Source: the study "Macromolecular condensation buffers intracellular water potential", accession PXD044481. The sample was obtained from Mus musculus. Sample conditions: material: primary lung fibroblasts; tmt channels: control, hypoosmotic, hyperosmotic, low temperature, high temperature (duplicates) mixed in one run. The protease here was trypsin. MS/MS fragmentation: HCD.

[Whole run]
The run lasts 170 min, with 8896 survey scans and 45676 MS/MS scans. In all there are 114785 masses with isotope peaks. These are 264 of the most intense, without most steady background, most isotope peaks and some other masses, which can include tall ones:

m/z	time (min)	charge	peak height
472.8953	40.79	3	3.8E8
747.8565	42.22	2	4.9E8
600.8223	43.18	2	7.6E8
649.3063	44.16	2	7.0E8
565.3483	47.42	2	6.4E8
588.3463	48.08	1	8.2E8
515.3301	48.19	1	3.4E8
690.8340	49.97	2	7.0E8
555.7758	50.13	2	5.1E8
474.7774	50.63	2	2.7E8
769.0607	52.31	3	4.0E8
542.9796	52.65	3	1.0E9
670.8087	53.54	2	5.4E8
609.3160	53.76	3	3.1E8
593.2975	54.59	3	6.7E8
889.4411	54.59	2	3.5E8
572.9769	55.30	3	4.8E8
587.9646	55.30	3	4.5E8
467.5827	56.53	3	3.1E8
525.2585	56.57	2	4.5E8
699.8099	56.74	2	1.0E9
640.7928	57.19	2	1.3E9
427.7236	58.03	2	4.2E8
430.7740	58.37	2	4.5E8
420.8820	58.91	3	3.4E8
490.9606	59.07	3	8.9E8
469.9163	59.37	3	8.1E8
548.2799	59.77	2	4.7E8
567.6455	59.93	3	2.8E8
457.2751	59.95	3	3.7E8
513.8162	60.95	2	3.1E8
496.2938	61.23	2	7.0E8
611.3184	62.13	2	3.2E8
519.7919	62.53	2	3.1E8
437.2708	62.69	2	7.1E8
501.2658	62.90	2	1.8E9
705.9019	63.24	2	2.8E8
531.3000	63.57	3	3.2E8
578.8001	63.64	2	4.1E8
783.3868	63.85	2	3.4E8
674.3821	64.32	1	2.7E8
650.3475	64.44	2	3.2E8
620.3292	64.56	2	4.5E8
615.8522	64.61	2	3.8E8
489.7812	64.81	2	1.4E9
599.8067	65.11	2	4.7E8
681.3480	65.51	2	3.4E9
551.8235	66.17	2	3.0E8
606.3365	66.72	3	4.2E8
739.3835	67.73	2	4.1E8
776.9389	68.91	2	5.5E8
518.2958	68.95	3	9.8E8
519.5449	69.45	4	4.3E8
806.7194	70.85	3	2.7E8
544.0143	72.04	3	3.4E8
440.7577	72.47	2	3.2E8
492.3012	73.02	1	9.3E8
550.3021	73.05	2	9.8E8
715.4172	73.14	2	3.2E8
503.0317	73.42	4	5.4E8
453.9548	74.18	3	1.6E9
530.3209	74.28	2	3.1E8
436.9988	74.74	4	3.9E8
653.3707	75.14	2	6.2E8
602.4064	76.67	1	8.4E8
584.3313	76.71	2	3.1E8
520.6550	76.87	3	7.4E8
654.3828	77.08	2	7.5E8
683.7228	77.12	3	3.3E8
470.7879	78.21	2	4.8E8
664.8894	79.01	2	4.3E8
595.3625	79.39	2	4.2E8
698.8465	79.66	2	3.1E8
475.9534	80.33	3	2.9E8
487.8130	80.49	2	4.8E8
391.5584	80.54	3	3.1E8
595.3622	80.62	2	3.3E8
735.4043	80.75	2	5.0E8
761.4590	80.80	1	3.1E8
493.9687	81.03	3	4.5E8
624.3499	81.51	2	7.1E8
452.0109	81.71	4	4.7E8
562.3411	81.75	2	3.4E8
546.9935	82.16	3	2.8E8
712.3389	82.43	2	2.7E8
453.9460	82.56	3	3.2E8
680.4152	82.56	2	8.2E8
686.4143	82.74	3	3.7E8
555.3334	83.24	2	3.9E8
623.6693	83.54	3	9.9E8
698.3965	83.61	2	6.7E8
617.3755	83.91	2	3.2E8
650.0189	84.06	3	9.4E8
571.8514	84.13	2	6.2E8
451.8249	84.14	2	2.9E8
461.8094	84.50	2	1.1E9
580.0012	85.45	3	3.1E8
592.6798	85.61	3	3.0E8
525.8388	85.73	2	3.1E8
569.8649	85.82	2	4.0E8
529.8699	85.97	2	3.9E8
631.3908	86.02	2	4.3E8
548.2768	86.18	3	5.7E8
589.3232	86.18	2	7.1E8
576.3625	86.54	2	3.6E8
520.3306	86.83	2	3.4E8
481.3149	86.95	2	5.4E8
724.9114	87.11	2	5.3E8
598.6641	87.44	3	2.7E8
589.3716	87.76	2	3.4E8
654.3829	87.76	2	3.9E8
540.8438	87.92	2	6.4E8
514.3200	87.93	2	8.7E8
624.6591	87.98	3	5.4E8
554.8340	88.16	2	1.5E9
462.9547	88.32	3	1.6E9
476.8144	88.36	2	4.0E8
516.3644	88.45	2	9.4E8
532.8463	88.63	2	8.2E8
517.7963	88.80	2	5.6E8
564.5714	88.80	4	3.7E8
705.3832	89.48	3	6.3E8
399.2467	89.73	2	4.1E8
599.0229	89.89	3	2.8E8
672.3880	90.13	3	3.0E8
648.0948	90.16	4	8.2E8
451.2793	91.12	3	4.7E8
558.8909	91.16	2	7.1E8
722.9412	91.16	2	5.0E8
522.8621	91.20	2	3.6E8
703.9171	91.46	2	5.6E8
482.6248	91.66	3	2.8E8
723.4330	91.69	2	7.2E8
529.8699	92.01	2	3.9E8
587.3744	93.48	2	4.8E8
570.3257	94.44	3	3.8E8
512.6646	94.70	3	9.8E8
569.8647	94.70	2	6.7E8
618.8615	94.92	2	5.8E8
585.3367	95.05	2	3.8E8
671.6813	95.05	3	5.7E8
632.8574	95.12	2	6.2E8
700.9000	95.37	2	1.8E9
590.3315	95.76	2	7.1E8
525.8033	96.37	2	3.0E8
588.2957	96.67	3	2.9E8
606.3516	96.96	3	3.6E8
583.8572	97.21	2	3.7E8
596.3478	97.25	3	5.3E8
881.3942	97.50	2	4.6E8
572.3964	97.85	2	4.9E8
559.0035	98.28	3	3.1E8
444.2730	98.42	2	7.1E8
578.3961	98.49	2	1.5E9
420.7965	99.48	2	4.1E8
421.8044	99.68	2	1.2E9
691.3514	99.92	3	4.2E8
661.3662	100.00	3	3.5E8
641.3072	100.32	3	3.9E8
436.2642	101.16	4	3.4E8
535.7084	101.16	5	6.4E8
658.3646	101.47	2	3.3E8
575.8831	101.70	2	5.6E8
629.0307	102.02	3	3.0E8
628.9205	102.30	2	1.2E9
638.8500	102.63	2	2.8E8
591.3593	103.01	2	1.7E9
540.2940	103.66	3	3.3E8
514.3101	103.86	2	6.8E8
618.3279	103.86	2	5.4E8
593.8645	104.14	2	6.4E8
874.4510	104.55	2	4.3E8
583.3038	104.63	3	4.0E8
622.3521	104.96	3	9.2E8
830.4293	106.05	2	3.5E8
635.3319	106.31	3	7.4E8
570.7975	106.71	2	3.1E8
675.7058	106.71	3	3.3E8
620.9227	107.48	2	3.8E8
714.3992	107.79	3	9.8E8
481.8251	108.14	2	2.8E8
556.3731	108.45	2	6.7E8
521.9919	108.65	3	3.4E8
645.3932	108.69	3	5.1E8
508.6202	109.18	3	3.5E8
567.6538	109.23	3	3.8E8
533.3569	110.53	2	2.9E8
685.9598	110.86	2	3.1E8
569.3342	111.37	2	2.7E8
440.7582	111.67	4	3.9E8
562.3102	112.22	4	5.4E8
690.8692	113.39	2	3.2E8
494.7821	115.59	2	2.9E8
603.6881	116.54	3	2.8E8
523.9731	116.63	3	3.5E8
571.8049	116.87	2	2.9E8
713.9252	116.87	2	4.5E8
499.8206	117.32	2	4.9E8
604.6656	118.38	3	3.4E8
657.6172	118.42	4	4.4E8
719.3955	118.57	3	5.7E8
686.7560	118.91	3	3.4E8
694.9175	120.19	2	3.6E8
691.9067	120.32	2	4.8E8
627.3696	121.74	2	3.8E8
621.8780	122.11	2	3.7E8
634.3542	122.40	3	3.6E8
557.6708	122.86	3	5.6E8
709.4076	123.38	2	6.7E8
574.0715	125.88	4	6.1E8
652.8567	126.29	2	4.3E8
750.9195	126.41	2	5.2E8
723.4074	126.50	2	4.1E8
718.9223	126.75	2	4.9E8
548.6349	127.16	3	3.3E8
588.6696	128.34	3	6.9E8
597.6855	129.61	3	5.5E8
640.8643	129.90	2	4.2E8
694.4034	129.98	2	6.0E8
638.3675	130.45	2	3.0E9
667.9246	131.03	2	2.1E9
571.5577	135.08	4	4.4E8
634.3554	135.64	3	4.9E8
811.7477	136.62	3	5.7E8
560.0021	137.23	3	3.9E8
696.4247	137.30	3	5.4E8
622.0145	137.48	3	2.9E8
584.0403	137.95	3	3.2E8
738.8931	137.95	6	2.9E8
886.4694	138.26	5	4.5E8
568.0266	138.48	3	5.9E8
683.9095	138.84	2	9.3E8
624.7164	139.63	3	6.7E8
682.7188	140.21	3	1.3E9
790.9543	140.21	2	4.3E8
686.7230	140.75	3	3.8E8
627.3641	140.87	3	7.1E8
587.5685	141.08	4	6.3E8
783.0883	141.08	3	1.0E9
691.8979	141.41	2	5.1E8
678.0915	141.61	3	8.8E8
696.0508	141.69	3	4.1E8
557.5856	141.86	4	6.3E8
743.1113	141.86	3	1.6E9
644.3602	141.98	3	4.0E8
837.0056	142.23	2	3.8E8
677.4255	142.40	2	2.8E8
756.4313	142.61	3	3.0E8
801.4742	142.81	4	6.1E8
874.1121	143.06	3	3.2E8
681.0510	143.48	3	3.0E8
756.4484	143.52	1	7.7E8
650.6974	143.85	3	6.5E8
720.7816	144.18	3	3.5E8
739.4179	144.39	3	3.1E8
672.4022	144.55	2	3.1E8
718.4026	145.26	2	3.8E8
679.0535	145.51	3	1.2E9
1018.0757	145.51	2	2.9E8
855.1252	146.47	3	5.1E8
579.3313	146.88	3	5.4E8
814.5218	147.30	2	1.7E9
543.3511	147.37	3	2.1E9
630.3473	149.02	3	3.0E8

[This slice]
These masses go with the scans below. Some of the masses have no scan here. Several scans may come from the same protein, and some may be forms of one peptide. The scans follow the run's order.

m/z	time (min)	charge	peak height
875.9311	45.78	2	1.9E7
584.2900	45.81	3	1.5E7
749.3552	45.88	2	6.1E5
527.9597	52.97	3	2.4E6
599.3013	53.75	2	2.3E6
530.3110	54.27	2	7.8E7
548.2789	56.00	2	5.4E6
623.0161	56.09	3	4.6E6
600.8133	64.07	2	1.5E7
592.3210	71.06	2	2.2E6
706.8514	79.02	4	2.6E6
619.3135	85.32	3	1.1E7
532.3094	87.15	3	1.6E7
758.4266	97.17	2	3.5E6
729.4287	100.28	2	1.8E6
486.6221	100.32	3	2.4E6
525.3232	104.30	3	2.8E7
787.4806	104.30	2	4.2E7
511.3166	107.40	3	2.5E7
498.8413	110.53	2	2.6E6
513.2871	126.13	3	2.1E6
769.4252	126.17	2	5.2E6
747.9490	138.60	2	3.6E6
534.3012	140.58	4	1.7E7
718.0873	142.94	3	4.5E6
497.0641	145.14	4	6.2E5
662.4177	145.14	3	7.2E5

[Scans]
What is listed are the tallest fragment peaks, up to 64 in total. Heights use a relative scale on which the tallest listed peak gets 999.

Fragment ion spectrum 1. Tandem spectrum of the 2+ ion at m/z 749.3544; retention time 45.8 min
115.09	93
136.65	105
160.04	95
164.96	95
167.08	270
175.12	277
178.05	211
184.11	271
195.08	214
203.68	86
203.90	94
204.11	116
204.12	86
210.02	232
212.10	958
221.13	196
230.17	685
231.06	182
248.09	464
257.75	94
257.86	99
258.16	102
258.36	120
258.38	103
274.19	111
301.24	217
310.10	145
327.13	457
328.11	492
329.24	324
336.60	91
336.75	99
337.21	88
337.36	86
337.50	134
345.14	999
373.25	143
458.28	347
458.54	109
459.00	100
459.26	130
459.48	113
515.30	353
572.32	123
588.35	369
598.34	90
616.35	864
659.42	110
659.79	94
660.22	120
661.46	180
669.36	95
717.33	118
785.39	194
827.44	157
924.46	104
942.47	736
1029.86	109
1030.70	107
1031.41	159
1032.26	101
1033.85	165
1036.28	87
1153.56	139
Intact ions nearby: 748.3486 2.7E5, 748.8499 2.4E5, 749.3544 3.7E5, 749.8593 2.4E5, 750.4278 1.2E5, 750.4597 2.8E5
Identified fragments: {"248.09": "y2", "345.14": "y3", "329.24": "b1", "458.28": "b2", "515.30": "b3", "616.35": "b4", "827.44": "b6", "942.47": "b7", "1153.56": "b9", "231.06": "y2-NH3", "327.13": "y3-H2O", "328.11": "y3-NH3", "598.34": "b4-H2O", "924.46": "b7-H2O", "301.24": "a1", "588.35": "a4", "184.11": "internal PN-CO", "212.10": "internal PN", "230.17": "intact tag"}
Candidate sequences:
  (+229.16)-VEGTPNDPNPND, 0.99
Source protein: Mannose-1-phosphate guanylyltransferase regulatory subunit alpha (Gmppa, Q922H4)

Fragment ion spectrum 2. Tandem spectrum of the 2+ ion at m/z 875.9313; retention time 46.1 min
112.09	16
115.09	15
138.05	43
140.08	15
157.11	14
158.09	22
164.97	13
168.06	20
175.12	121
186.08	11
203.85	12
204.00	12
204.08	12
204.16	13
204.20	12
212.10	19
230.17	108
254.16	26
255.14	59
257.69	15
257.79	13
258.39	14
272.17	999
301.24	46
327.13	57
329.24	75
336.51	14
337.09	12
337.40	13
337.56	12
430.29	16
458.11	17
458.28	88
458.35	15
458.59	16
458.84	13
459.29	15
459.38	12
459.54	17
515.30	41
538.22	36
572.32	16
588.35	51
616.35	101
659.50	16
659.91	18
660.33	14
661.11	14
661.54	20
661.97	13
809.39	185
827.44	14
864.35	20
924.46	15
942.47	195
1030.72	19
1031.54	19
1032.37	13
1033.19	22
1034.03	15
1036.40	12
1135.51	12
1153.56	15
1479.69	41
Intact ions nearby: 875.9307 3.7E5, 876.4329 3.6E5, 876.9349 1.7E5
Compared with scan 1, this peptide measures about 253.15 Da heavier. Recurring here: that scan's b1, b2, b3, b4, b6, b7 and b9.
Identified fragments: {"175.12": "y1", "272.17": "y2", "809.39": "y7", "1135.51": "y10", "329.24": "b1", "458.28": "b2", "515.30": "b3", "616.35": "b4", "827.44": "b6", "942.47": "b7", "1153.56": "b9", "1479.69": "b12", "157.11": "y1-H2O", "158.09": "y1-NH3", "254.16": "y2-H2O", "255.14": "y2-NH3", "924.46": "b7-H2O", "301.24": "a1", "430.29": "a2", "588.35": "a4", "212.10": "internal PN", "327.13": "internal PND", "538.22": "internal PNDPN", "112.09": "immonium R-NH3", "230.17": "intact tag"}
Candidate sequences:
  (+229.16)-VEGTPNDPNPNDPR, 0.99
Source protein: Mannose-1-phosphate guanylyltransferase regulatory subunit alpha (Gmppa, Q922H4)

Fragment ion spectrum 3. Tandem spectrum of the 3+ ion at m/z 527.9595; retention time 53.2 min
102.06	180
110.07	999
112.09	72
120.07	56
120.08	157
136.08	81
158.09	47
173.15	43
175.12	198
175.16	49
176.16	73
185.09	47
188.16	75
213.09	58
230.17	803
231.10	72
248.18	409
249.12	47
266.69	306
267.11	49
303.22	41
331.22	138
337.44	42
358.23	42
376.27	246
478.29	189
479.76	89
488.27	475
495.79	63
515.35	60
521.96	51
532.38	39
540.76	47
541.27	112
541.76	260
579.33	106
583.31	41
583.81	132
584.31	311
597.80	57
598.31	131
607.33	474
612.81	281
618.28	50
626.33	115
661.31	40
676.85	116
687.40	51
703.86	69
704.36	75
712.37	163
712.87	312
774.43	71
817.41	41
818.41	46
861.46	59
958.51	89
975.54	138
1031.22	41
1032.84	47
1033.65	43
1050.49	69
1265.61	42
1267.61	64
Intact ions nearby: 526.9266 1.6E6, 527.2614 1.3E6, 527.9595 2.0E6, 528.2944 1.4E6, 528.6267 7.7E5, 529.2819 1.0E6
Identified fragments: {"376.27": "y1", "532.38": "y2", "266.69": "y2^2", "975.54": "y7", "488.27": "y7^2", "626.33": "y9^2", "331.22": "b1", "478.29": "b2", "607.33": "b3", "1050.49": "b8", "515.35": "y2-NH3", "687.40": "y4-NH3", "774.43": "y5-NH3", "861.46": "y6-NH3", "958.51": "y7-NH3", "479.76": "y7-NH3^2", "303.22": "a1", "579.33": "a3", "521.96": "precursor-H2O^3", "102.06": "immonium E", "112.09": "immonium R-NH3", "120.08": "immonium F", "230.17": "intact tag"}
Candidate sequences:
  (+229.16)-TFEPSSGDRK(+229.16), 0.99
Source protein: Gasdermin-D (Gsdmd, Q9D8T2)

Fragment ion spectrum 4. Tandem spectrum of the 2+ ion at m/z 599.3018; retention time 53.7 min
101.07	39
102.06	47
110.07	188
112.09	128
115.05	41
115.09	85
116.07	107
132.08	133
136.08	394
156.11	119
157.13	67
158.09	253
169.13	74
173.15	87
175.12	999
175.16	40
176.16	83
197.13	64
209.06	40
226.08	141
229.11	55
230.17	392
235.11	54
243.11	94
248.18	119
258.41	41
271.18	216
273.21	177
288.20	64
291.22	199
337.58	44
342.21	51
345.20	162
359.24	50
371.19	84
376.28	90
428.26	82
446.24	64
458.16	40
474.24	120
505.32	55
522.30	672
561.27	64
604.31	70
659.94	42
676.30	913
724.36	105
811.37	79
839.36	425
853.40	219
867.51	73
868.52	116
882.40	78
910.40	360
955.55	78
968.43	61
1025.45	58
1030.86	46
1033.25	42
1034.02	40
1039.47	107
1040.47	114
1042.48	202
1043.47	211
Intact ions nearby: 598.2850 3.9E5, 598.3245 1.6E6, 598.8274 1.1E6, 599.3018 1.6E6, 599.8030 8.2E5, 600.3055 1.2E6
Identified fragments: {"175.12": "y1", "288.20": "y2", "359.24": "y3", "522.30": "y4", "724.36": "y6", "853.40": "y7", "345.20": "b1", "474.24": "b2", "561.27": "b3", "676.30": "b4", "839.36": "b5", "910.40": "b6", "158.09": "y1-NH3", "271.18": "y2-NH3", "342.21": "y3-NH3", "446.24": "a2", "811.37": "a5", "882.40": "a6", "235.11": "internal YA", "102.06": "immonium E", "112.09": "immonium R-NH3", "136.08": "immonium Y", "230.17": "intact tag"}
Candidate sequences:
  (+229.16)-DESDYALR, 0.99
Source protein: Protein SPT2 homolog (Spty2d1, Q68FG3)

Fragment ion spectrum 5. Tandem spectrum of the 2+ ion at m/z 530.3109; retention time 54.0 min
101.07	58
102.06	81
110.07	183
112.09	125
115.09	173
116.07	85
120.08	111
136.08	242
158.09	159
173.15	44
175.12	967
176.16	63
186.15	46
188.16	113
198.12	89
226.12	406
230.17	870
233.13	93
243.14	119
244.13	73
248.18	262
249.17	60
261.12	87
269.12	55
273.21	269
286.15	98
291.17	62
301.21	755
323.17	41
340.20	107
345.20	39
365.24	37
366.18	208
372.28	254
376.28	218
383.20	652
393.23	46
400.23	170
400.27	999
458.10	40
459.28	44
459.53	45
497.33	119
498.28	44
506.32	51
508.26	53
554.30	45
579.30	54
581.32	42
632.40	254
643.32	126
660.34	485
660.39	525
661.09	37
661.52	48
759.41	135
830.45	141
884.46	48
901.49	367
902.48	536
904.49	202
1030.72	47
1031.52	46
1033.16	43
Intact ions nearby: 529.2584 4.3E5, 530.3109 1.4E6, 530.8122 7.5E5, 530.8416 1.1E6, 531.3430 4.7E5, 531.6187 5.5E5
Identified fragments: {"175.12": "y1", "400.23": "y3", "660.34": "y5", "759.41": "y6", "301.21": "b1", "400.27": "b2", "497.33": "b3", "660.39": "b4", "158.09": "y1-NH3", "286.15": "y2-NH3", "383.20": "y3-NH3", "643.32": "y5-NH3", "273.21": "a1", "372.28": "a2", "632.40": "a4", "198.12": "internal PQ-CO", "226.12": "internal PQ", "233.13": "internal PY-CO", "261.12": "internal PY", "101.07": "immonium Q", "112.09": "immonium R-NH3", "136.08": "immonium Y", "230.17": "intact tag"}
Candidate sequences:
  (+229.16)-AVPYPQR, 0.98
Source protein: Beta-casein (CSN2, P02666, Bos taurus), a common contaminant

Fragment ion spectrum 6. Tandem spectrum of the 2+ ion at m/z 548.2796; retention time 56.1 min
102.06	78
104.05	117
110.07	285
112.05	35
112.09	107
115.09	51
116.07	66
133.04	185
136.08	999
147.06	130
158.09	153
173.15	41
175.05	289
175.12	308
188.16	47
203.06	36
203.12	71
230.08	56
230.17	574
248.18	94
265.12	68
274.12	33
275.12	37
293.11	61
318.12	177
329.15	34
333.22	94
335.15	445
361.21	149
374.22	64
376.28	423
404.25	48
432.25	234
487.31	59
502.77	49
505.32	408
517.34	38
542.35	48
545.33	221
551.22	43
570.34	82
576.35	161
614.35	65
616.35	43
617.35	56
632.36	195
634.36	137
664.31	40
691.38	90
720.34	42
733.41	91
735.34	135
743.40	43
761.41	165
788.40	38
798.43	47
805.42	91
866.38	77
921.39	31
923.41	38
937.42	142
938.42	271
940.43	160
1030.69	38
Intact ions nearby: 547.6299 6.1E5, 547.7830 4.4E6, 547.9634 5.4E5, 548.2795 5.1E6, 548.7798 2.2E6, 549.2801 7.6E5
Identified fragments: {"175.12": "y1", "335.15": "y2", "551.22": "y4", "664.31": "y5", "735.34": "y6", "361.21": "b1", "432.25": "b2", "545.33": "b3", "632.36": "b4", "761.41": "b5", "158.09": "y1-NH3", "318.12": "y2-NH3", "614.35": "b4-H2O", "743.40": "b5-H2O", "333.22": "a1", "404.25": "a2", "517.34": "a3", "733.41": "a5", "102.06": "immonium E", "104.05": "immonium M", "112.09": "immonium R-NH3", "133.04": "immonium C(cam)", "230.17": "intact tag"}
Candidate sequences:
  (+229.16)-MALSEC(+57.02)R, 0.99
Source protein: Regulatory-associated protein of mTOR (Rptor, Q8K4Q0)

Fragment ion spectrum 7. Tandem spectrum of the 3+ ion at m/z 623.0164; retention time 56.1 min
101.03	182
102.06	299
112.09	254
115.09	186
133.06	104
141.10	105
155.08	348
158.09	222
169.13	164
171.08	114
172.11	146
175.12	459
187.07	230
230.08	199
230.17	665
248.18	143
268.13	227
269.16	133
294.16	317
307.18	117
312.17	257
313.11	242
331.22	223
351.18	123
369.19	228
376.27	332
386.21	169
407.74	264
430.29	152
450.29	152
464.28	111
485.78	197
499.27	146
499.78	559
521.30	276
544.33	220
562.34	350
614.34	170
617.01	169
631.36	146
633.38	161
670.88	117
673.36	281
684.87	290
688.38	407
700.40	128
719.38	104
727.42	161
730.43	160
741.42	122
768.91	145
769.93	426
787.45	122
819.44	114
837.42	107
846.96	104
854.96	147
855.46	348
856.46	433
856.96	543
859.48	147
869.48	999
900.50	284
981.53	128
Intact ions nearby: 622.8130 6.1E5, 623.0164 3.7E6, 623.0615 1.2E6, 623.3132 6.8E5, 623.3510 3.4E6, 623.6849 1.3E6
Identified fragments: {"175.12": "y1", "386.21": "y4", "673.36": "y7", "869.48": "y9", "719.38": "y15^2", "768.91": "y16^2", "331.22": "b1", "430.29": "b2", "544.33": "b3", "631.36": "b4", "688.38": "b5", "499.78": "b8^2", "684.87": "b12^2", "741.42": "b13^2", "769.93": "b14^2", "846.96": "b16^2", "158.09": "y1-NH3", "312.17": "y3-NH3", "369.19": "y4-NH3", "614.34": "b4-NH3", "981.53": "b8-NH3", "617.01": "precursor-H2O^3", "112.09": "immonium R-NH3", "230.17": "intact tag"}
Candidate sequences:
  (+229.16)-TVNSGPGRPVSSLGPGR, 0.99
Source protein: Protein SPT2 homolog (Spty2d1, Q68FG3)

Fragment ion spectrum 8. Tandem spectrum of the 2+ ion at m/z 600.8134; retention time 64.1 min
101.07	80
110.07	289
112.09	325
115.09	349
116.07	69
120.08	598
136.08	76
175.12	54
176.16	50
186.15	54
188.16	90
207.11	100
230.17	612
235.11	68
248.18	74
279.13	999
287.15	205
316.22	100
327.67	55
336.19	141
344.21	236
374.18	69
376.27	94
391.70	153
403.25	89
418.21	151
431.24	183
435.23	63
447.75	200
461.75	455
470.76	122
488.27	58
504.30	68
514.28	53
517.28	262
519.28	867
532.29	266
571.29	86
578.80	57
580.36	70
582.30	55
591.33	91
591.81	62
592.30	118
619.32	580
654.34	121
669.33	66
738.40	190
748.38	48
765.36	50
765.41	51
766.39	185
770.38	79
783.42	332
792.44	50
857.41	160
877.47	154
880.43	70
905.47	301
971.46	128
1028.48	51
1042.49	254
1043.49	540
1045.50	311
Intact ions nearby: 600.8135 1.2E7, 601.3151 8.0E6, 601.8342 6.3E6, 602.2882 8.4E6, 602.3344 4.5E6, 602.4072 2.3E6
Identified fragments: {"279.13": "y2", "435.23": "y3", "582.30": "y4", "669.33": "y5", "770.38": "y6", "857.41": "y7", "344.21": "b1", "431.24": "b2", "532.29": "b3", "619.32": "b4", "766.39": "b5", "461.75": "b6^2", "418.21": "y3-NH3", "514.28": "b3-H2O", "748.38": "b5-H2O", "905.47": "b6-NH3", "316.22": "a1", "403.25": "a2", "504.30": "a3", "591.33": "a4", "738.40": "a5", "591.81": "precursor-H2O^2", "592.30": "precursor-NH3^2", "207.11": "internal SF-CO", "235.11": "internal SF", "112.09": "immonium R-NH3", "120.08": "immonium F", "136.08": "immonium Y", "230.17": "intact tag"}
Candidate sequences:
  (+229.16)-NSTSFRPY, 0.99
Source protein: Gasdermin-D (Gsdmd, Q9D8T2)

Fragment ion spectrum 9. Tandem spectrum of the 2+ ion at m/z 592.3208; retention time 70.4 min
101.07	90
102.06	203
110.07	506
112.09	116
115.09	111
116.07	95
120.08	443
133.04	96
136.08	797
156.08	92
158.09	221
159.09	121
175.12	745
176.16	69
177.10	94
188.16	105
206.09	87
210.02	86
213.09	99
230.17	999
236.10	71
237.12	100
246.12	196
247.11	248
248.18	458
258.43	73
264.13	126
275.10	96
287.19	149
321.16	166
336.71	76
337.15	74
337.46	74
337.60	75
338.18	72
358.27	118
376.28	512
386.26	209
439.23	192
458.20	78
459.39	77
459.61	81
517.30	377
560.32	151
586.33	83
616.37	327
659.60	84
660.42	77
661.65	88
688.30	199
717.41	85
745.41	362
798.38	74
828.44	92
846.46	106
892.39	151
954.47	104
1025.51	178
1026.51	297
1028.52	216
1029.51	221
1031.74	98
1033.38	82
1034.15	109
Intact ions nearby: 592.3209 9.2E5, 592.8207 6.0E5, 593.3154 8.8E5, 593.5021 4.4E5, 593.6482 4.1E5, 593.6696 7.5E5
Identified fragments: {"175.12": "y1", "338.18": "y2", "439.23": "y3", "798.38": "y6", "287.19": "b1", "386.26": "b2", "517.30": "b3", "616.37": "b4", "745.41": "b5", "846.46": "b6", "158.09": "y1-NH3", "321.16": "y2-NH3", "828.44": "b6-H2O", "358.27": "a2", "717.41": "a5", "102.06": "immonium E", "112.09": "immonium R-NH3", "136.08": "immonium Y", "230.17": "intact tag"}
Candidate sequences:
  (+229.16)-GVMVETYR, 0.99
Source protein: OTTMUSG00000016588 protein (Zfp970, Q08BU3)

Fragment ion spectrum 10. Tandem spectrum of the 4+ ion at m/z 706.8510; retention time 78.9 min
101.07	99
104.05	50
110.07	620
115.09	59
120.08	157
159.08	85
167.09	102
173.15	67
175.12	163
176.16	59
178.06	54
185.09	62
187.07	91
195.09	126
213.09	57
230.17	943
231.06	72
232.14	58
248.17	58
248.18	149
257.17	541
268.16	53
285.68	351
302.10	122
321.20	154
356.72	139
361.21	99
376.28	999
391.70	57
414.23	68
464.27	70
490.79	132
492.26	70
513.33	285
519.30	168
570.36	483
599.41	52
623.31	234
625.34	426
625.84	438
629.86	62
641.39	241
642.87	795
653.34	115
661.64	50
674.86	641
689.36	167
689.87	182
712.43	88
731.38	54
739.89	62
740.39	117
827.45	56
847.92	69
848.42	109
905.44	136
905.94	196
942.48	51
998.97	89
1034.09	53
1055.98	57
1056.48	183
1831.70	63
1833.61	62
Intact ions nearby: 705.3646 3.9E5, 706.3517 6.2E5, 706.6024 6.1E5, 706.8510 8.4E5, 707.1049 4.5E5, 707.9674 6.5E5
Identified fragments: {"376.28": "y1", "513.33": "y2", "257.17": "y2^2", "570.36": "y3", "285.68": "y3^2", "641.39": "y4", "321.20": "y4^2", "712.43": "y5", "356.72": "y5^2", "827.45": "y6", "414.23": "y6^2", "942.48": "y7", "361.21": "b1", "623.31": "b3", "490.79": "b4^2", "519.30": "b5^2", "625.34": "b7^2", "689.36": "b8^2", "739.89": "b9^2", "847.92": "b11^2", "905.44": "b12^2", "1055.98": "b15^2", "731.38": "b9-NH3^2", "159.08": "internal DA-CO", "167.09": "internal GH-CO", "185.09": "internal PD-CO", "187.07": "internal DA", "195.09": "internal GH", "213.09": "internal PD", "231.06": "internal DD", "302.10": "internal DDA", "101.07": "immonium Q", "104.05": "immonium M", "110.07": "immonium H", "120.08": "immonium F", "230.17": "intact tag", "625.84": "b7^2 13C", "689.87": "b8^2 13C", "740.39": "b9^2 13C", "848.42": "b11^2 13C", "905.94": "b12^2 13C", "1056.48": "b15^2 13C"}
Candidate sequences:
  (+229.16)-MFDK(+229.16)GPDQTTDDADDAAGHK(+229.16) isolated at M+2, 0.99
Source protein: Regulatory-associated protein of mTOR (Rptor, Q8K4Q0)

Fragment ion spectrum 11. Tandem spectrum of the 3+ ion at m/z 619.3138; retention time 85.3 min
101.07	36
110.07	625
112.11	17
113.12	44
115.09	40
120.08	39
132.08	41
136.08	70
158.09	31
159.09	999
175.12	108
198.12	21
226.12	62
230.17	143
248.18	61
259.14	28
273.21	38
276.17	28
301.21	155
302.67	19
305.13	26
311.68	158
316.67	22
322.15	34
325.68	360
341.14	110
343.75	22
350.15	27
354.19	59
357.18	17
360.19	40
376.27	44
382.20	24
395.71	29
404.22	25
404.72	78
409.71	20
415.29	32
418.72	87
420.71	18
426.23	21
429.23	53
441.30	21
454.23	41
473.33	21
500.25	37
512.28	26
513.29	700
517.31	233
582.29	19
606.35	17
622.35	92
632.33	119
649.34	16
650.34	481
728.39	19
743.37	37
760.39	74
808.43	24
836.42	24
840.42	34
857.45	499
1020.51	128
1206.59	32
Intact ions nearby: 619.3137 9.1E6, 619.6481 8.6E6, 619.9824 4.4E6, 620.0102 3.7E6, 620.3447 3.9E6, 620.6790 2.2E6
Identified fragments: {"175.12": "y1", "276.17": "y2", "404.22": "y3", "517.31": "y4", "632.33": "y5", "316.67": "y5^2", "760.39": "y6", "857.45": "y7", "429.23": "y7^2", "1020.51": "y8", "1206.59": "y9", "301.21": "b1", "513.29": "b3", "650.34": "b4", "325.68": "b4^2", "836.42": "b5", "418.72": "b5^2", "500.25": "b6^2", "158.09": "y1-NH3", "259.14": "y2-NH3", "743.37": "y6-NH3", "840.42": "y7-NH3", "420.71": "y7-NH3^2", "409.71": "b5-H2O^2", "273.21": "a1", "622.35": "a4", "808.43": "a5", "198.12": "internal PQ-CO", "226.12": "internal PQ", "341.14": "internal PQD", "350.15": "internal PDH", "357.18": "internal QDL", "454.23": "internal PQDL", "582.29": "internal PQDLQ", "101.07": "immonium Q", "110.07": "immonium H", "136.08": "immonium Y", "159.09": "immonium W", "230.17": "intact tag"}
Candidate sequences:
  (+229.16)-APDHWYPQDLQTR, 0.99
Source protein: glutathione transferase (Gm20441, G3UYJ7)

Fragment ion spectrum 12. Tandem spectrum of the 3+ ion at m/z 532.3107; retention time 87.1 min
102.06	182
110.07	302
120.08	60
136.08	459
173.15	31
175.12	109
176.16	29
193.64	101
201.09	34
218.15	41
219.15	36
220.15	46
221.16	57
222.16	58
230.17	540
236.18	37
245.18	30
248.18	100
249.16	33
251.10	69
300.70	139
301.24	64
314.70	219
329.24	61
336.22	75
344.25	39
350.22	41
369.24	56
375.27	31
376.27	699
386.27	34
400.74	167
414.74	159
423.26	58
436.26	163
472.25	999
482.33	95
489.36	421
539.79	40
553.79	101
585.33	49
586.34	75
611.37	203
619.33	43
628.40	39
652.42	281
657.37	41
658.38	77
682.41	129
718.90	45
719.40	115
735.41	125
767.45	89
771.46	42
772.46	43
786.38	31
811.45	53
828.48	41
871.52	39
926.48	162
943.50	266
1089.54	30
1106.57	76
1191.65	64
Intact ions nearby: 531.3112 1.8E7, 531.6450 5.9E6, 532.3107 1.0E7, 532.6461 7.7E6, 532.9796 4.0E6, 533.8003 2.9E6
Identified fragments: {"376.27": "y1", "489.36": "y2", "245.18": "y2^2", "652.42": "y3", "767.45": "y4", "386.27": "b1", "193.64": "b1^2", "628.40": "b3", "314.70": "b3^2", "350.22": "b4^2", "828.48": "b5", "414.74": "b5^2", "943.50": "b6", "472.25": "b6^2", "1106.57": "b7", "553.79": "b7^2", "539.79": "y7-H2O^2", "1191.65": "y8-H2O", "482.33": "b2-NH3", "611.37": "b3-NH3", "682.41": "b4-NH3", "811.45": "b5-NH3", "926.48": "b6-NH3", "1089.54": "b7-NH3", "201.09": "internal EA", "102.06": "immonium E", "136.08": "immonium Y", "230.17": "intact tag"}
Candidate sequences:
  (+229.16)-RLEAEDYLK(+229.16), 0.99
Source protein: Phosphoinositide 3-kinase regulatory subunit 4 (Pik3r4, Q8VD65)

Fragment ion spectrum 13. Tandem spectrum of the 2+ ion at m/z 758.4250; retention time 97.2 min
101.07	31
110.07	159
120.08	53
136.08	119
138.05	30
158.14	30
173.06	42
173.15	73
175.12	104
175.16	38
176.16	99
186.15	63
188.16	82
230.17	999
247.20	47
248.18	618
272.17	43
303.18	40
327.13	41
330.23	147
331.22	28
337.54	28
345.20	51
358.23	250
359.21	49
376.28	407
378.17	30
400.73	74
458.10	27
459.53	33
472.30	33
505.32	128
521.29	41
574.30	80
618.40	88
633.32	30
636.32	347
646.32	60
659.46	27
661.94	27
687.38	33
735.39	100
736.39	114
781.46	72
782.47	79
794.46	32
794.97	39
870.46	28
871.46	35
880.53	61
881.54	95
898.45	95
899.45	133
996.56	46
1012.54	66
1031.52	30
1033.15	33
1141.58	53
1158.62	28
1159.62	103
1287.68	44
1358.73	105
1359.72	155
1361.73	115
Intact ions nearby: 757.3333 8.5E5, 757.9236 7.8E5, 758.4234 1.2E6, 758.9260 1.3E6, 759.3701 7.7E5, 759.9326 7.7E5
Identified fragments: {"376.28": "y1", "505.32": "y2", "618.40": "y3", "781.46": "y4", "880.53": "y5", "1158.62": "y7", "358.23": "b1", "521.29": "b2", "636.32": "b3", "735.39": "b4", "898.45": "b5", "330.23": "a1", "870.46": "a5", "378.17": "internal YDV", "101.07": "immonium Q", "136.08": "immonium Y", "230.17": "intact tag"}
Candidate sequences:
  (+229.16)-QYDVYLEK(+229.16), 0.99
Source protein: Clusterin-associated protein 1 (Cluap1, Q8R3P7)

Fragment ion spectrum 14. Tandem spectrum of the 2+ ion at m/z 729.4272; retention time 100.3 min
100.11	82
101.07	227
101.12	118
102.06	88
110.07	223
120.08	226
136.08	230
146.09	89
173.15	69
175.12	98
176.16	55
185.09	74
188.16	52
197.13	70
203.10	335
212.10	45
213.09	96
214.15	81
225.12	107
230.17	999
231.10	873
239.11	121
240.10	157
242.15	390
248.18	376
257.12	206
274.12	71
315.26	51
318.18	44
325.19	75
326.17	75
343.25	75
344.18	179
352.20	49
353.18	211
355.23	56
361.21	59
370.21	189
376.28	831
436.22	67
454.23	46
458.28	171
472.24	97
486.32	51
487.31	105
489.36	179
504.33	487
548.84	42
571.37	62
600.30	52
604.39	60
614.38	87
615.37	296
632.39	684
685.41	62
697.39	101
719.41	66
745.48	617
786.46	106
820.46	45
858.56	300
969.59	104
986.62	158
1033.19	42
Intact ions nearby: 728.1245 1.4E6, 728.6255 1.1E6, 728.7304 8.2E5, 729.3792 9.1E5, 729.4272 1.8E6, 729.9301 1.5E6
Identified fragments: {"376.28": "y1", "504.33": "y2", "632.39": "y3", "745.48": "y4", "858.56": "y5", "986.62": "y6", "614.38": "y8^2", "231.10": "b2", "344.18": "b3", "472.24": "b4", "600.30": "b5", "486.32": "y2-H2O", "487.31": "y2-NH3", "615.37": "y3-NH3", "969.59": "y6-NH3", "213.09": "b2-H2O", "326.17": "b3-H2O", "454.23": "b4-H2O", "203.10": "a2", "214.15": "internal LQ-CO", "242.15": "internal LQ", "257.12": "internal QQ", "355.23": "internal QLI", "370.21": "internal LQQ", "101.07": "immonium Q", "102.06": "immonium E", "230.17": "intact tag"}
Candidate sequences:
  TELQQLIQQK(+229.16), 0.99
Source protein: Phosphoinositide 3-kinase regulatory subunit 4 (Pik3r4, Q8VD65)

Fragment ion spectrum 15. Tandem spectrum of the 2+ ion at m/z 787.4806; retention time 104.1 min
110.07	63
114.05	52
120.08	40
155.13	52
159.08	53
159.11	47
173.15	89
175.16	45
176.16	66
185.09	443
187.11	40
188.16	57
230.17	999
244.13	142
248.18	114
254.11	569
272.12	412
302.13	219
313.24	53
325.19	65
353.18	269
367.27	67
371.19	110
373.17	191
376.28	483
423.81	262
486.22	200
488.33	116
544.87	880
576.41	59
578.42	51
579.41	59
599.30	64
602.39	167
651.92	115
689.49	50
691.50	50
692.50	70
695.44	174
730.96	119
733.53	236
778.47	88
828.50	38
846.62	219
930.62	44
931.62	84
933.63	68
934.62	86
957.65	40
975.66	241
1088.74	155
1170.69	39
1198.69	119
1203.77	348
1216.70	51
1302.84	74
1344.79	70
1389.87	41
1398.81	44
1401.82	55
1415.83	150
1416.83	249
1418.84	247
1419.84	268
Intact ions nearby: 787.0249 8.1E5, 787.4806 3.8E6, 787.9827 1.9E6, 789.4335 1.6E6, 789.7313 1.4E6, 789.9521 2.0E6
Identified fragments: {"376.28": "y1", "733.53": "y2", "846.62": "y3", "975.66": "y4", "1088.74": "y5", "544.87": "y5^2", "1203.77": "y6", "602.39": "y6^2", "1302.84": "y7", "651.92": "y7^2", "1389.87": "y8", "695.44": "y8^2", "730.96": "y9^2", "114.05": "b1", "185.09": "b2", "272.12": "b3", "371.19": "b4", "486.22": "b5", "599.30": "b6", "1198.69": "b9", "957.65": "y4-H2O", "254.11": "b3-H2O", "353.18": "b4-H2O", "244.13": "a3", "1170.69": "a9", "778.47": "precursor-H2O^2", "159.08": "internal AS", "159.11": "internal SV-CO", "187.11": "internal SV", "302.13": "internal SVD", "373.17": "internal ASVD", "230.17": "intact tag"}
Candidate sequences:
  (+42.01)-AASVDLELK(+229.16)K(+229.16), 0.99
Source protein: Prefoldin subunit 1 (Pfdn1, Q9CWM4)

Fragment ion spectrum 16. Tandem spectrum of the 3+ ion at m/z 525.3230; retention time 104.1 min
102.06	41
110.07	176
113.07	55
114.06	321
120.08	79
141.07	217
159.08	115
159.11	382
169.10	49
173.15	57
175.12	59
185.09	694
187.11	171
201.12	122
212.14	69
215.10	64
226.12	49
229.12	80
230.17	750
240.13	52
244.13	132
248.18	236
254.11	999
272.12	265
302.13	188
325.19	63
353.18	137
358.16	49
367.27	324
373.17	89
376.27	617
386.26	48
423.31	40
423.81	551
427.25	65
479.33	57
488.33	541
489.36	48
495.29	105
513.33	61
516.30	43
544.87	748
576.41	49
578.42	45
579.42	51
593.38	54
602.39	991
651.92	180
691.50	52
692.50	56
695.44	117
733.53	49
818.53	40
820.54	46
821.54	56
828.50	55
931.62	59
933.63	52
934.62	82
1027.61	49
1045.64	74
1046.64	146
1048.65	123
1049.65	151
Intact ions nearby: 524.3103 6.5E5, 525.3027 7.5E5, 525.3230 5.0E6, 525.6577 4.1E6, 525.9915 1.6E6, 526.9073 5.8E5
The same neutral mass as scan 15, at another charge and at about the same time. Shared peaks include that scan's b2, b3, y1, y2, y5^2, y6^2, y7^2 and y8^2.
Identified fragments: {"376.27": "y1", "733.53": "y2", "367.27": "y2^2", "423.81": "y3^2", "488.33": "y4^2", "544.87": "y5^2", "602.39": "y6^2", "651.92": "y7^2", "695.44": "y8^2", "114.06": "b1", "185.09": "b2", "272.12": "b3", "479.33": "y4-H2O^2", "593.38": "y6-H2O^2", "254.11": "b3-H2O", "353.18": "b4-H2O", "244.13": "a3", "141.07": "internal AS-H2O", "159.08": "internal AS", "159.11": "internal SV-CO", "169.10": "internal SV-H2O", "187.11": "internal SV", "201.12": "internal DL-CO", "215.10": "internal VD", "229.12": "internal DL", "302.13": "internal SVD", "358.16": "internal DLE", "373.17": "internal ASVD", "102.06": "immonium E", "230.17": "intact tag"}
Candidate sequences:
  (+42.01)-AASVDLELK(+229.16)K(+229.16), 0.99
Source protein: Prefoldin subunit 1 (Pfdn1, Q9CWM4)

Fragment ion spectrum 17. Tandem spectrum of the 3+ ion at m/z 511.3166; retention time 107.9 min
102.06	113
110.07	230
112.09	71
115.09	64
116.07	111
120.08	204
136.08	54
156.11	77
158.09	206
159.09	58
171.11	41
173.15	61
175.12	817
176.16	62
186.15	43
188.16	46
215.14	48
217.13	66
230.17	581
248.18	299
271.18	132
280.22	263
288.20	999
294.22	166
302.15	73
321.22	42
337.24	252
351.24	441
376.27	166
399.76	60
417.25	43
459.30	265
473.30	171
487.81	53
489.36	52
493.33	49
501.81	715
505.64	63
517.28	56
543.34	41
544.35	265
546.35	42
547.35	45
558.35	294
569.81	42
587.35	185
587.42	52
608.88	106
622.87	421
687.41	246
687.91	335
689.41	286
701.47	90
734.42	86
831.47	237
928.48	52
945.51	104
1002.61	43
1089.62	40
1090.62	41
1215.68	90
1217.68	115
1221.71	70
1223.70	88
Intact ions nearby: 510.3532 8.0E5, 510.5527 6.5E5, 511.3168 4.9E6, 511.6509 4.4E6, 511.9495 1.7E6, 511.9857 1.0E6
Identified fragments: {"175.12": "y1", "288.20": "y2", "417.25": "y3", "831.47": "y7", "945.51": "y8", "587.42": "b1", "294.22": "b1^2", "701.47": "b2", "351.24": "b2^2", "558.35": "b6^2", "622.87": "b7^2", "158.09": "y1-NH3", "271.18": "y2-NH3", "928.48": "y8-NH3", "505.64": "precursor-NH3^3", "171.11": "internal GI", "112.09": "immonium R-NH3", "120.08": "immonium F", "230.17": "intact tag"}
Candidate sequences:
  (+229.16)-K(+229.16)NGIPFQ(+0.98)LR, 0.98
Source protein: glutathione transferase (Gm20441, G3UYJ7)

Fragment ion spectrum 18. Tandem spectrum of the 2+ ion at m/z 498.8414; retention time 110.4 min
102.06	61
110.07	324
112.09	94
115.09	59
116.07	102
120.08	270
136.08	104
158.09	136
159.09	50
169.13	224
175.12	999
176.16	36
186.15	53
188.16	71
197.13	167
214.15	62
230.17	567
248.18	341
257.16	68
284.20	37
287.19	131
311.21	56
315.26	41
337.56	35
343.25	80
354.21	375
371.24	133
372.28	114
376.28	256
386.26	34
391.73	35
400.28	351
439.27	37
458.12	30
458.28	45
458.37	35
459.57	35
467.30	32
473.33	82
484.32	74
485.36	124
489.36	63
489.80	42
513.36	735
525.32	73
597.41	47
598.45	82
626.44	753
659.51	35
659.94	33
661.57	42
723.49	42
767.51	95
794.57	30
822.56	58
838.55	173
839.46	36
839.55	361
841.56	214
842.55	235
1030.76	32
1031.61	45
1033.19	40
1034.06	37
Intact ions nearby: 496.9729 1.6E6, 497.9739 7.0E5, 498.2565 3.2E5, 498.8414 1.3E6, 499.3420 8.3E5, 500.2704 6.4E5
Identified fragments: {"175.12": "y1", "371.24": "y3", "484.32": "y4", "597.41": "y5", "287.19": "b1", "400.28": "b2", "513.36": "b3", "626.44": "b4", "723.49": "b5", "822.56": "b6", "158.09": "y1-NH3", "257.16": "y2-NH3", "354.21": "y3-NH3", "467.30": "y4-NH3", "372.28": "a2", "485.36": "a3", "598.45": "a4", "794.57": "a6", "169.13": "internal PV-CO", "197.13": "internal PV", "112.09": "immonium R-NH3", "230.17": "intact tag"}
Candidate sequences:
  (+229.16)-GLLLPVR, 0.99
Source protein: Testis-expressed protein 10 (Tex10, Q3URQ0)

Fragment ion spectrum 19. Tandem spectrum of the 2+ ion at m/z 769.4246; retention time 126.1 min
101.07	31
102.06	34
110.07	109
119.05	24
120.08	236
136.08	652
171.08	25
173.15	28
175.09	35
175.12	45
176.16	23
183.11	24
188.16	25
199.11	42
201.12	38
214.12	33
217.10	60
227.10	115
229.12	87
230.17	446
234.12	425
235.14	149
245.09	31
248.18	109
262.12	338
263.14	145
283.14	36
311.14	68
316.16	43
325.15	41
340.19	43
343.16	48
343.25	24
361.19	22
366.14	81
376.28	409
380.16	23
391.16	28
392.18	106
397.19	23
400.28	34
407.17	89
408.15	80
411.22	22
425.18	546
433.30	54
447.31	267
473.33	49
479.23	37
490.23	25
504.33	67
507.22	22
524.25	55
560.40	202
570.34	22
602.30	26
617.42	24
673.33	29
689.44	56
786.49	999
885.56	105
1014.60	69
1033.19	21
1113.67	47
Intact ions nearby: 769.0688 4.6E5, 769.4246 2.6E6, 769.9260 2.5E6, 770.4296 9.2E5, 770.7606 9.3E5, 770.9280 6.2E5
Identified fragments: {"376.28": "y1", "447.31": "y2", "560.40": "y3", "689.44": "y4", "786.49": "y5", "885.56": "y6", "1014.60": "y7", "1113.67": "y8", "262.12": "b2", "425.18": "b3", "524.25": "b4", "245.09": "b2-NH3", "407.17": "b3-H2O", "408.15": "b3-NH3", "507.22": "b4-NH3", "234.12": "a2", "397.19": "a3", "199.11": "internal PE-CO", "201.12": "internal VE-CO", "227.10": "internal PE", "229.12": "internal VE", "235.14": "internal YV-CO", "263.14": "internal YV", "283.14": "internal FY-CO", "311.14": "internal FY", "340.19": "internal PEL", "392.18": "internal YVE", "411.22": "internal PELA", "102.06": "immonium E", "120.08": "immonium F", "136.08": "immonium Y", "230.17": "intact tag"}
Candidate sequences:
  NFYVEVPELAK(+229.16), 0.99
Source protein: Probable ATP-dependent RNA helicase DDX46 (Ddx46, Q569Z5)

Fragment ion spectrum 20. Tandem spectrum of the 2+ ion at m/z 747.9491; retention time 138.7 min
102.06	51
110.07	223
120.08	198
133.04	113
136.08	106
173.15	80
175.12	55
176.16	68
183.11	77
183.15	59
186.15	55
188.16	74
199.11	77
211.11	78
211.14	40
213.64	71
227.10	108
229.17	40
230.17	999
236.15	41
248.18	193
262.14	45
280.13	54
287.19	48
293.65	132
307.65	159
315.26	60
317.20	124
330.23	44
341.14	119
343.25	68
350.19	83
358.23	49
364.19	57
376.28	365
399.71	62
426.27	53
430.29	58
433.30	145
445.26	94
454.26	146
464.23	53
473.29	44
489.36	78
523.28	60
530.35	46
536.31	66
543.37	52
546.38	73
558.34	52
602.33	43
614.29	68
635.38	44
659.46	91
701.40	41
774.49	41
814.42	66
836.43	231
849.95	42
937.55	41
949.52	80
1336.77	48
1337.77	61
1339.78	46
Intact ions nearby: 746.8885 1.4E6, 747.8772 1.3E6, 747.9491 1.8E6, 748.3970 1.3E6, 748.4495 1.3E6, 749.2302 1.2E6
Identified fragments: {"376.28": "y1", "433.30": "y2", "546.38": "y3", "659.46": "y4", "774.49": "y5", "937.55": "y6", "287.19": "b1", "358.23": "b2", "445.26": "b3", "558.34": "b4", "836.43": "b6", "949.52": "b7", "330.23": "a2", "530.35": "a4", "136.08": "immonium Y", "230.17": "intact tag"}
Candidate sequences:
  (+229.16)-GASLYDLLGK(+229.16), 0.99
Source protein: Clusterin-associated protein 1 (Cluap1, Q8R3P7)

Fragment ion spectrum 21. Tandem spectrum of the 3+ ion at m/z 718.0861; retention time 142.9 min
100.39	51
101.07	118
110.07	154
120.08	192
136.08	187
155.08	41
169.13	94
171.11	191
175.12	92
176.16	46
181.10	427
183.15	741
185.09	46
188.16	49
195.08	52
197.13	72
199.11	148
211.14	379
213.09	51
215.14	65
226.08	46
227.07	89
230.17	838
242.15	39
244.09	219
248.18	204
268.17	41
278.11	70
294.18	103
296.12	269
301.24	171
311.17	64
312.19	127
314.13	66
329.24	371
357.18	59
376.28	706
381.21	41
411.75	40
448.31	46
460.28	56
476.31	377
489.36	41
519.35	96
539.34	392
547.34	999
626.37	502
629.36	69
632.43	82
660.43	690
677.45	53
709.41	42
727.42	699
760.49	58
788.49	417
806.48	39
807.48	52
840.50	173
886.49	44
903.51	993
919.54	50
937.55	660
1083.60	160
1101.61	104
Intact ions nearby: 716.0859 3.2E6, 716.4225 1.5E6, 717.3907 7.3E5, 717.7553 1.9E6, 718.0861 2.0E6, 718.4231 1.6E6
Identified fragments: {"376.28": "y1", "539.34": "y2", "626.37": "y3", "727.42": "y4", "840.50": "y5", "937.55": "y6", "329.24": "b1", "476.31": "b2", "547.34": "b3", "660.43": "b4", "788.49": "b5", "903.51": "b6", "1101.61": "b8", "709.41": "y4-H2O", "411.75": "y5-H2O^2", "919.54": "y6-H2O", "460.28": "y6-H2O^2", "886.49": "b6-NH3", "1083.60": "b8-H2O", "301.24": "a1", "448.31": "a2", "519.35": "a3", "632.43": "a4", "760.49": "a5", "171.11": "internal PT-CO", "181.10": "internal PT-H2O", "183.15": "internal LP-CO", "185.09": "internal DP-CO", "197.13": "internal TL-H2O", "199.11": "internal PT", "211.14": "internal LP", "213.09": "internal DP", "215.14": "internal TL", "242.15": "internal IQ", "244.09": "internal QD", "294.18": "internal PTL-H2O", "296.12": "internal DPT-H2O", "312.19": "internal PTL", "314.13": "internal DPT", "357.18": "internal IQD", "101.07": "immonium Q", "120.08": "immonium F", "136.08": "immonium Y", "230.17": "intact tag"}
Candidate sequences:
  (+229.16)-VFAIQDPTLPLTSYK(+229.16) isolated at M+1, 0.99
Source protein: Phosphoinositide 3-kinase regulatory subunit 4 (Pik3r4, Q8VD65)

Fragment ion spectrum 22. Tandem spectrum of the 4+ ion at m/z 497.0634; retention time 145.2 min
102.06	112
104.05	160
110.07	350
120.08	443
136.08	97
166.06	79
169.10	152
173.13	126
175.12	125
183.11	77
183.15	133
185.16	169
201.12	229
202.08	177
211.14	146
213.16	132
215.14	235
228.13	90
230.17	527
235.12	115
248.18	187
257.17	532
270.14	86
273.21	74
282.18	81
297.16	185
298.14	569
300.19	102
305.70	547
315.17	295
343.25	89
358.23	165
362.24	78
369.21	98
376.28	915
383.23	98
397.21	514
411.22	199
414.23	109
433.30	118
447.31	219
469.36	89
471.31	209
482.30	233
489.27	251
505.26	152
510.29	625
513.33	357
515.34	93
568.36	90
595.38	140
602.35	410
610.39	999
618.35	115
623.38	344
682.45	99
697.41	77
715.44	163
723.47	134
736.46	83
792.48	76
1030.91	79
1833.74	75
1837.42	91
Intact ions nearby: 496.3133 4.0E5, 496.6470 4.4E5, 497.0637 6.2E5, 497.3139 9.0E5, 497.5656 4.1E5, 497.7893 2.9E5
Identified fragments: {"376.28": "y1", "513.33": "y2", "257.17": "y2^2", "610.39": "y3", "305.70": "y3^2", "723.47": "y4", "362.24": "y4^2", "211.14": "b2", "282.18": "b3", "411.22": "b4", "510.29": "b5", "623.38": "b6", "736.46": "b7", "183.15": "a2", "383.23": "a4", "482.30": "a5", "595.38": "a6", "297.16": "internal LNS-H2O", "298.14": "internal PAE", "300.19": "internal SIV", "315.17": "internal LNS", "397.21": "internal PAEV", "414.23": "internal NSIV", "102.06": "immonium E", "110.07": "immonium H", "230.17": "intact tag"}
Candidate sequences:
  IPAEVLILNSIVLPHK(+229.16), 0.99
Source protein: Mannose-1-phosphate guanylyltransferase regulatory subunit alpha (Gmppa, Q922H4)

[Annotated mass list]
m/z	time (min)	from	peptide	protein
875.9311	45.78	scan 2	(+229.16)-VEGTPNDPNPNDPR	Gmppa
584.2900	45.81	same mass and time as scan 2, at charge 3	(+229.16)-VEGTPNDPNPNDPR	Gmppa
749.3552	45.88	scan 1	(+229.16)-VEGTPNDPNPND	Gmppa
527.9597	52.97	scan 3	(+229.16)-TFEPSSGDRK(+229.16)	Gsdmd
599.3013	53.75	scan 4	(+229.16)-DESDYALR	Spty2d1
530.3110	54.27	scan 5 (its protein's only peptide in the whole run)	(+229.16)-AVPYPQR	CSN2 of Bos taurus, a contaminant (rests on one peptide)
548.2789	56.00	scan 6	(+229.16)-MALSEC(+57.02)R	Rptor
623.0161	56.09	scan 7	(+229.16)-TVNSGPGRPVSSLGPGR	Spty2d1
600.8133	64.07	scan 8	(+229.16)-NSTSFRPY	Gsdmd
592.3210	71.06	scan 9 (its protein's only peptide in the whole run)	(+229.16)-GVMVETYR	Zfp970 (rests on one peptide)
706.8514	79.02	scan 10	(+229.16)-MFDK(+229.16)GPDQTTDDADDAAGHK(+229.16) isolated at M+2	Rptor
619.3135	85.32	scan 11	(+229.16)-APDHWYPQDLQTR	glutathione transferase (G3UYJ7)
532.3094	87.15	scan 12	(+229.16)-RLEAEDYLK(+229.16)	Pik3r4
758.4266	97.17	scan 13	(+229.16)-QYDVYLEK(+229.16)	Cluap1
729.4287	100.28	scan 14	TELQQLIQQK(+229.16)	Pik3r4
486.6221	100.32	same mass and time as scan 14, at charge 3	TELQQLIQQK(+229.16)	Pik3r4
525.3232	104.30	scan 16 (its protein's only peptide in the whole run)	(+42.01)-AASVDLELK(+229.16)K(+229.16)	Pfdn1 (rests on one peptide)
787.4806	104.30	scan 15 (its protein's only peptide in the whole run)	(+42.01)-AASVDLELK(+229.16)K(+229.16)	Pfdn1 (rests on one peptide)
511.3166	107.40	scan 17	(+229.16)-K(+229.16)NGIPFQ(+0.98)LR	glutathione transferase (G3UYJ7)
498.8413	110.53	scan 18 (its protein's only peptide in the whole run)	(+229.16)-GLLLPVR	Tex10 (rests on one peptide)
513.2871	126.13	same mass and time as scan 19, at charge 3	NFYVEVPELAK(+229.16)	Ddx46
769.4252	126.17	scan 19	NFYVEVPELAK(+229.16)	Ddx46
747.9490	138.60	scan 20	(+229.16)-GASLYDLLGK(+229.16)	Cluap1
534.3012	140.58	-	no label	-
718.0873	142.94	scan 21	(+229.16)-VFAIQDPTLPLTSYK(+229.16) isolated at M+1	Pik3r4
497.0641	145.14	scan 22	IPAEVLILNSIVLPHK(+229.16)	Gmppa
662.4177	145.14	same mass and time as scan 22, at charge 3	IPAEVLILNSIVLPHK(+229.16)	Gmppa

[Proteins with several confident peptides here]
- Scans 1, 2 and 22: 3 peptides of Mannose-1-phosphate guanylyltransferase regulatory subunit alpha (Gmppa, Q922H4). These scans cover residues 353-366 and 393-408 of its 420 residues.
- Scans 3 and 8: 2 peptides of Gasdermin-D (Gsdmd, Q9D8T2). These scans cover residues 31-38 and 240-249 of its 487 residues.
- Scans 4 and 7: 2 peptides of Protein SPT2 homolog (Spty2d1, Q68FG3). These scans cover residues 505-521 and 629-636 of its 682 residues.
- Scans 6 and 10: 2 peptides of Regulatory-associated protein of mTOR (Rptor, Q8K4Q0). These scans cover residues 929-948 and 1197-1203 of its 1335 residues.
- Scans 11 and 17: 2 peptides of glutathione transferase (Gm20441, G3UYJ7). These scans cover residues 22-30 and 79-91 of its 252 residues.
- Scans 12, 14 and 21: 3 peptides of Phosphoinositide 3-kinase regulatory subunit 4 (Pik3r4, Q8VD65). These scans cover residues 54-68, 301-309 and 942-951 of its 1358 residues.
- Scans 13 and 20: 2 peptides of Clusterin-associated protein 1 (Cluap1, Q8R3P7). These scans cover residues 151-160 and 255-262 of its 413 residues.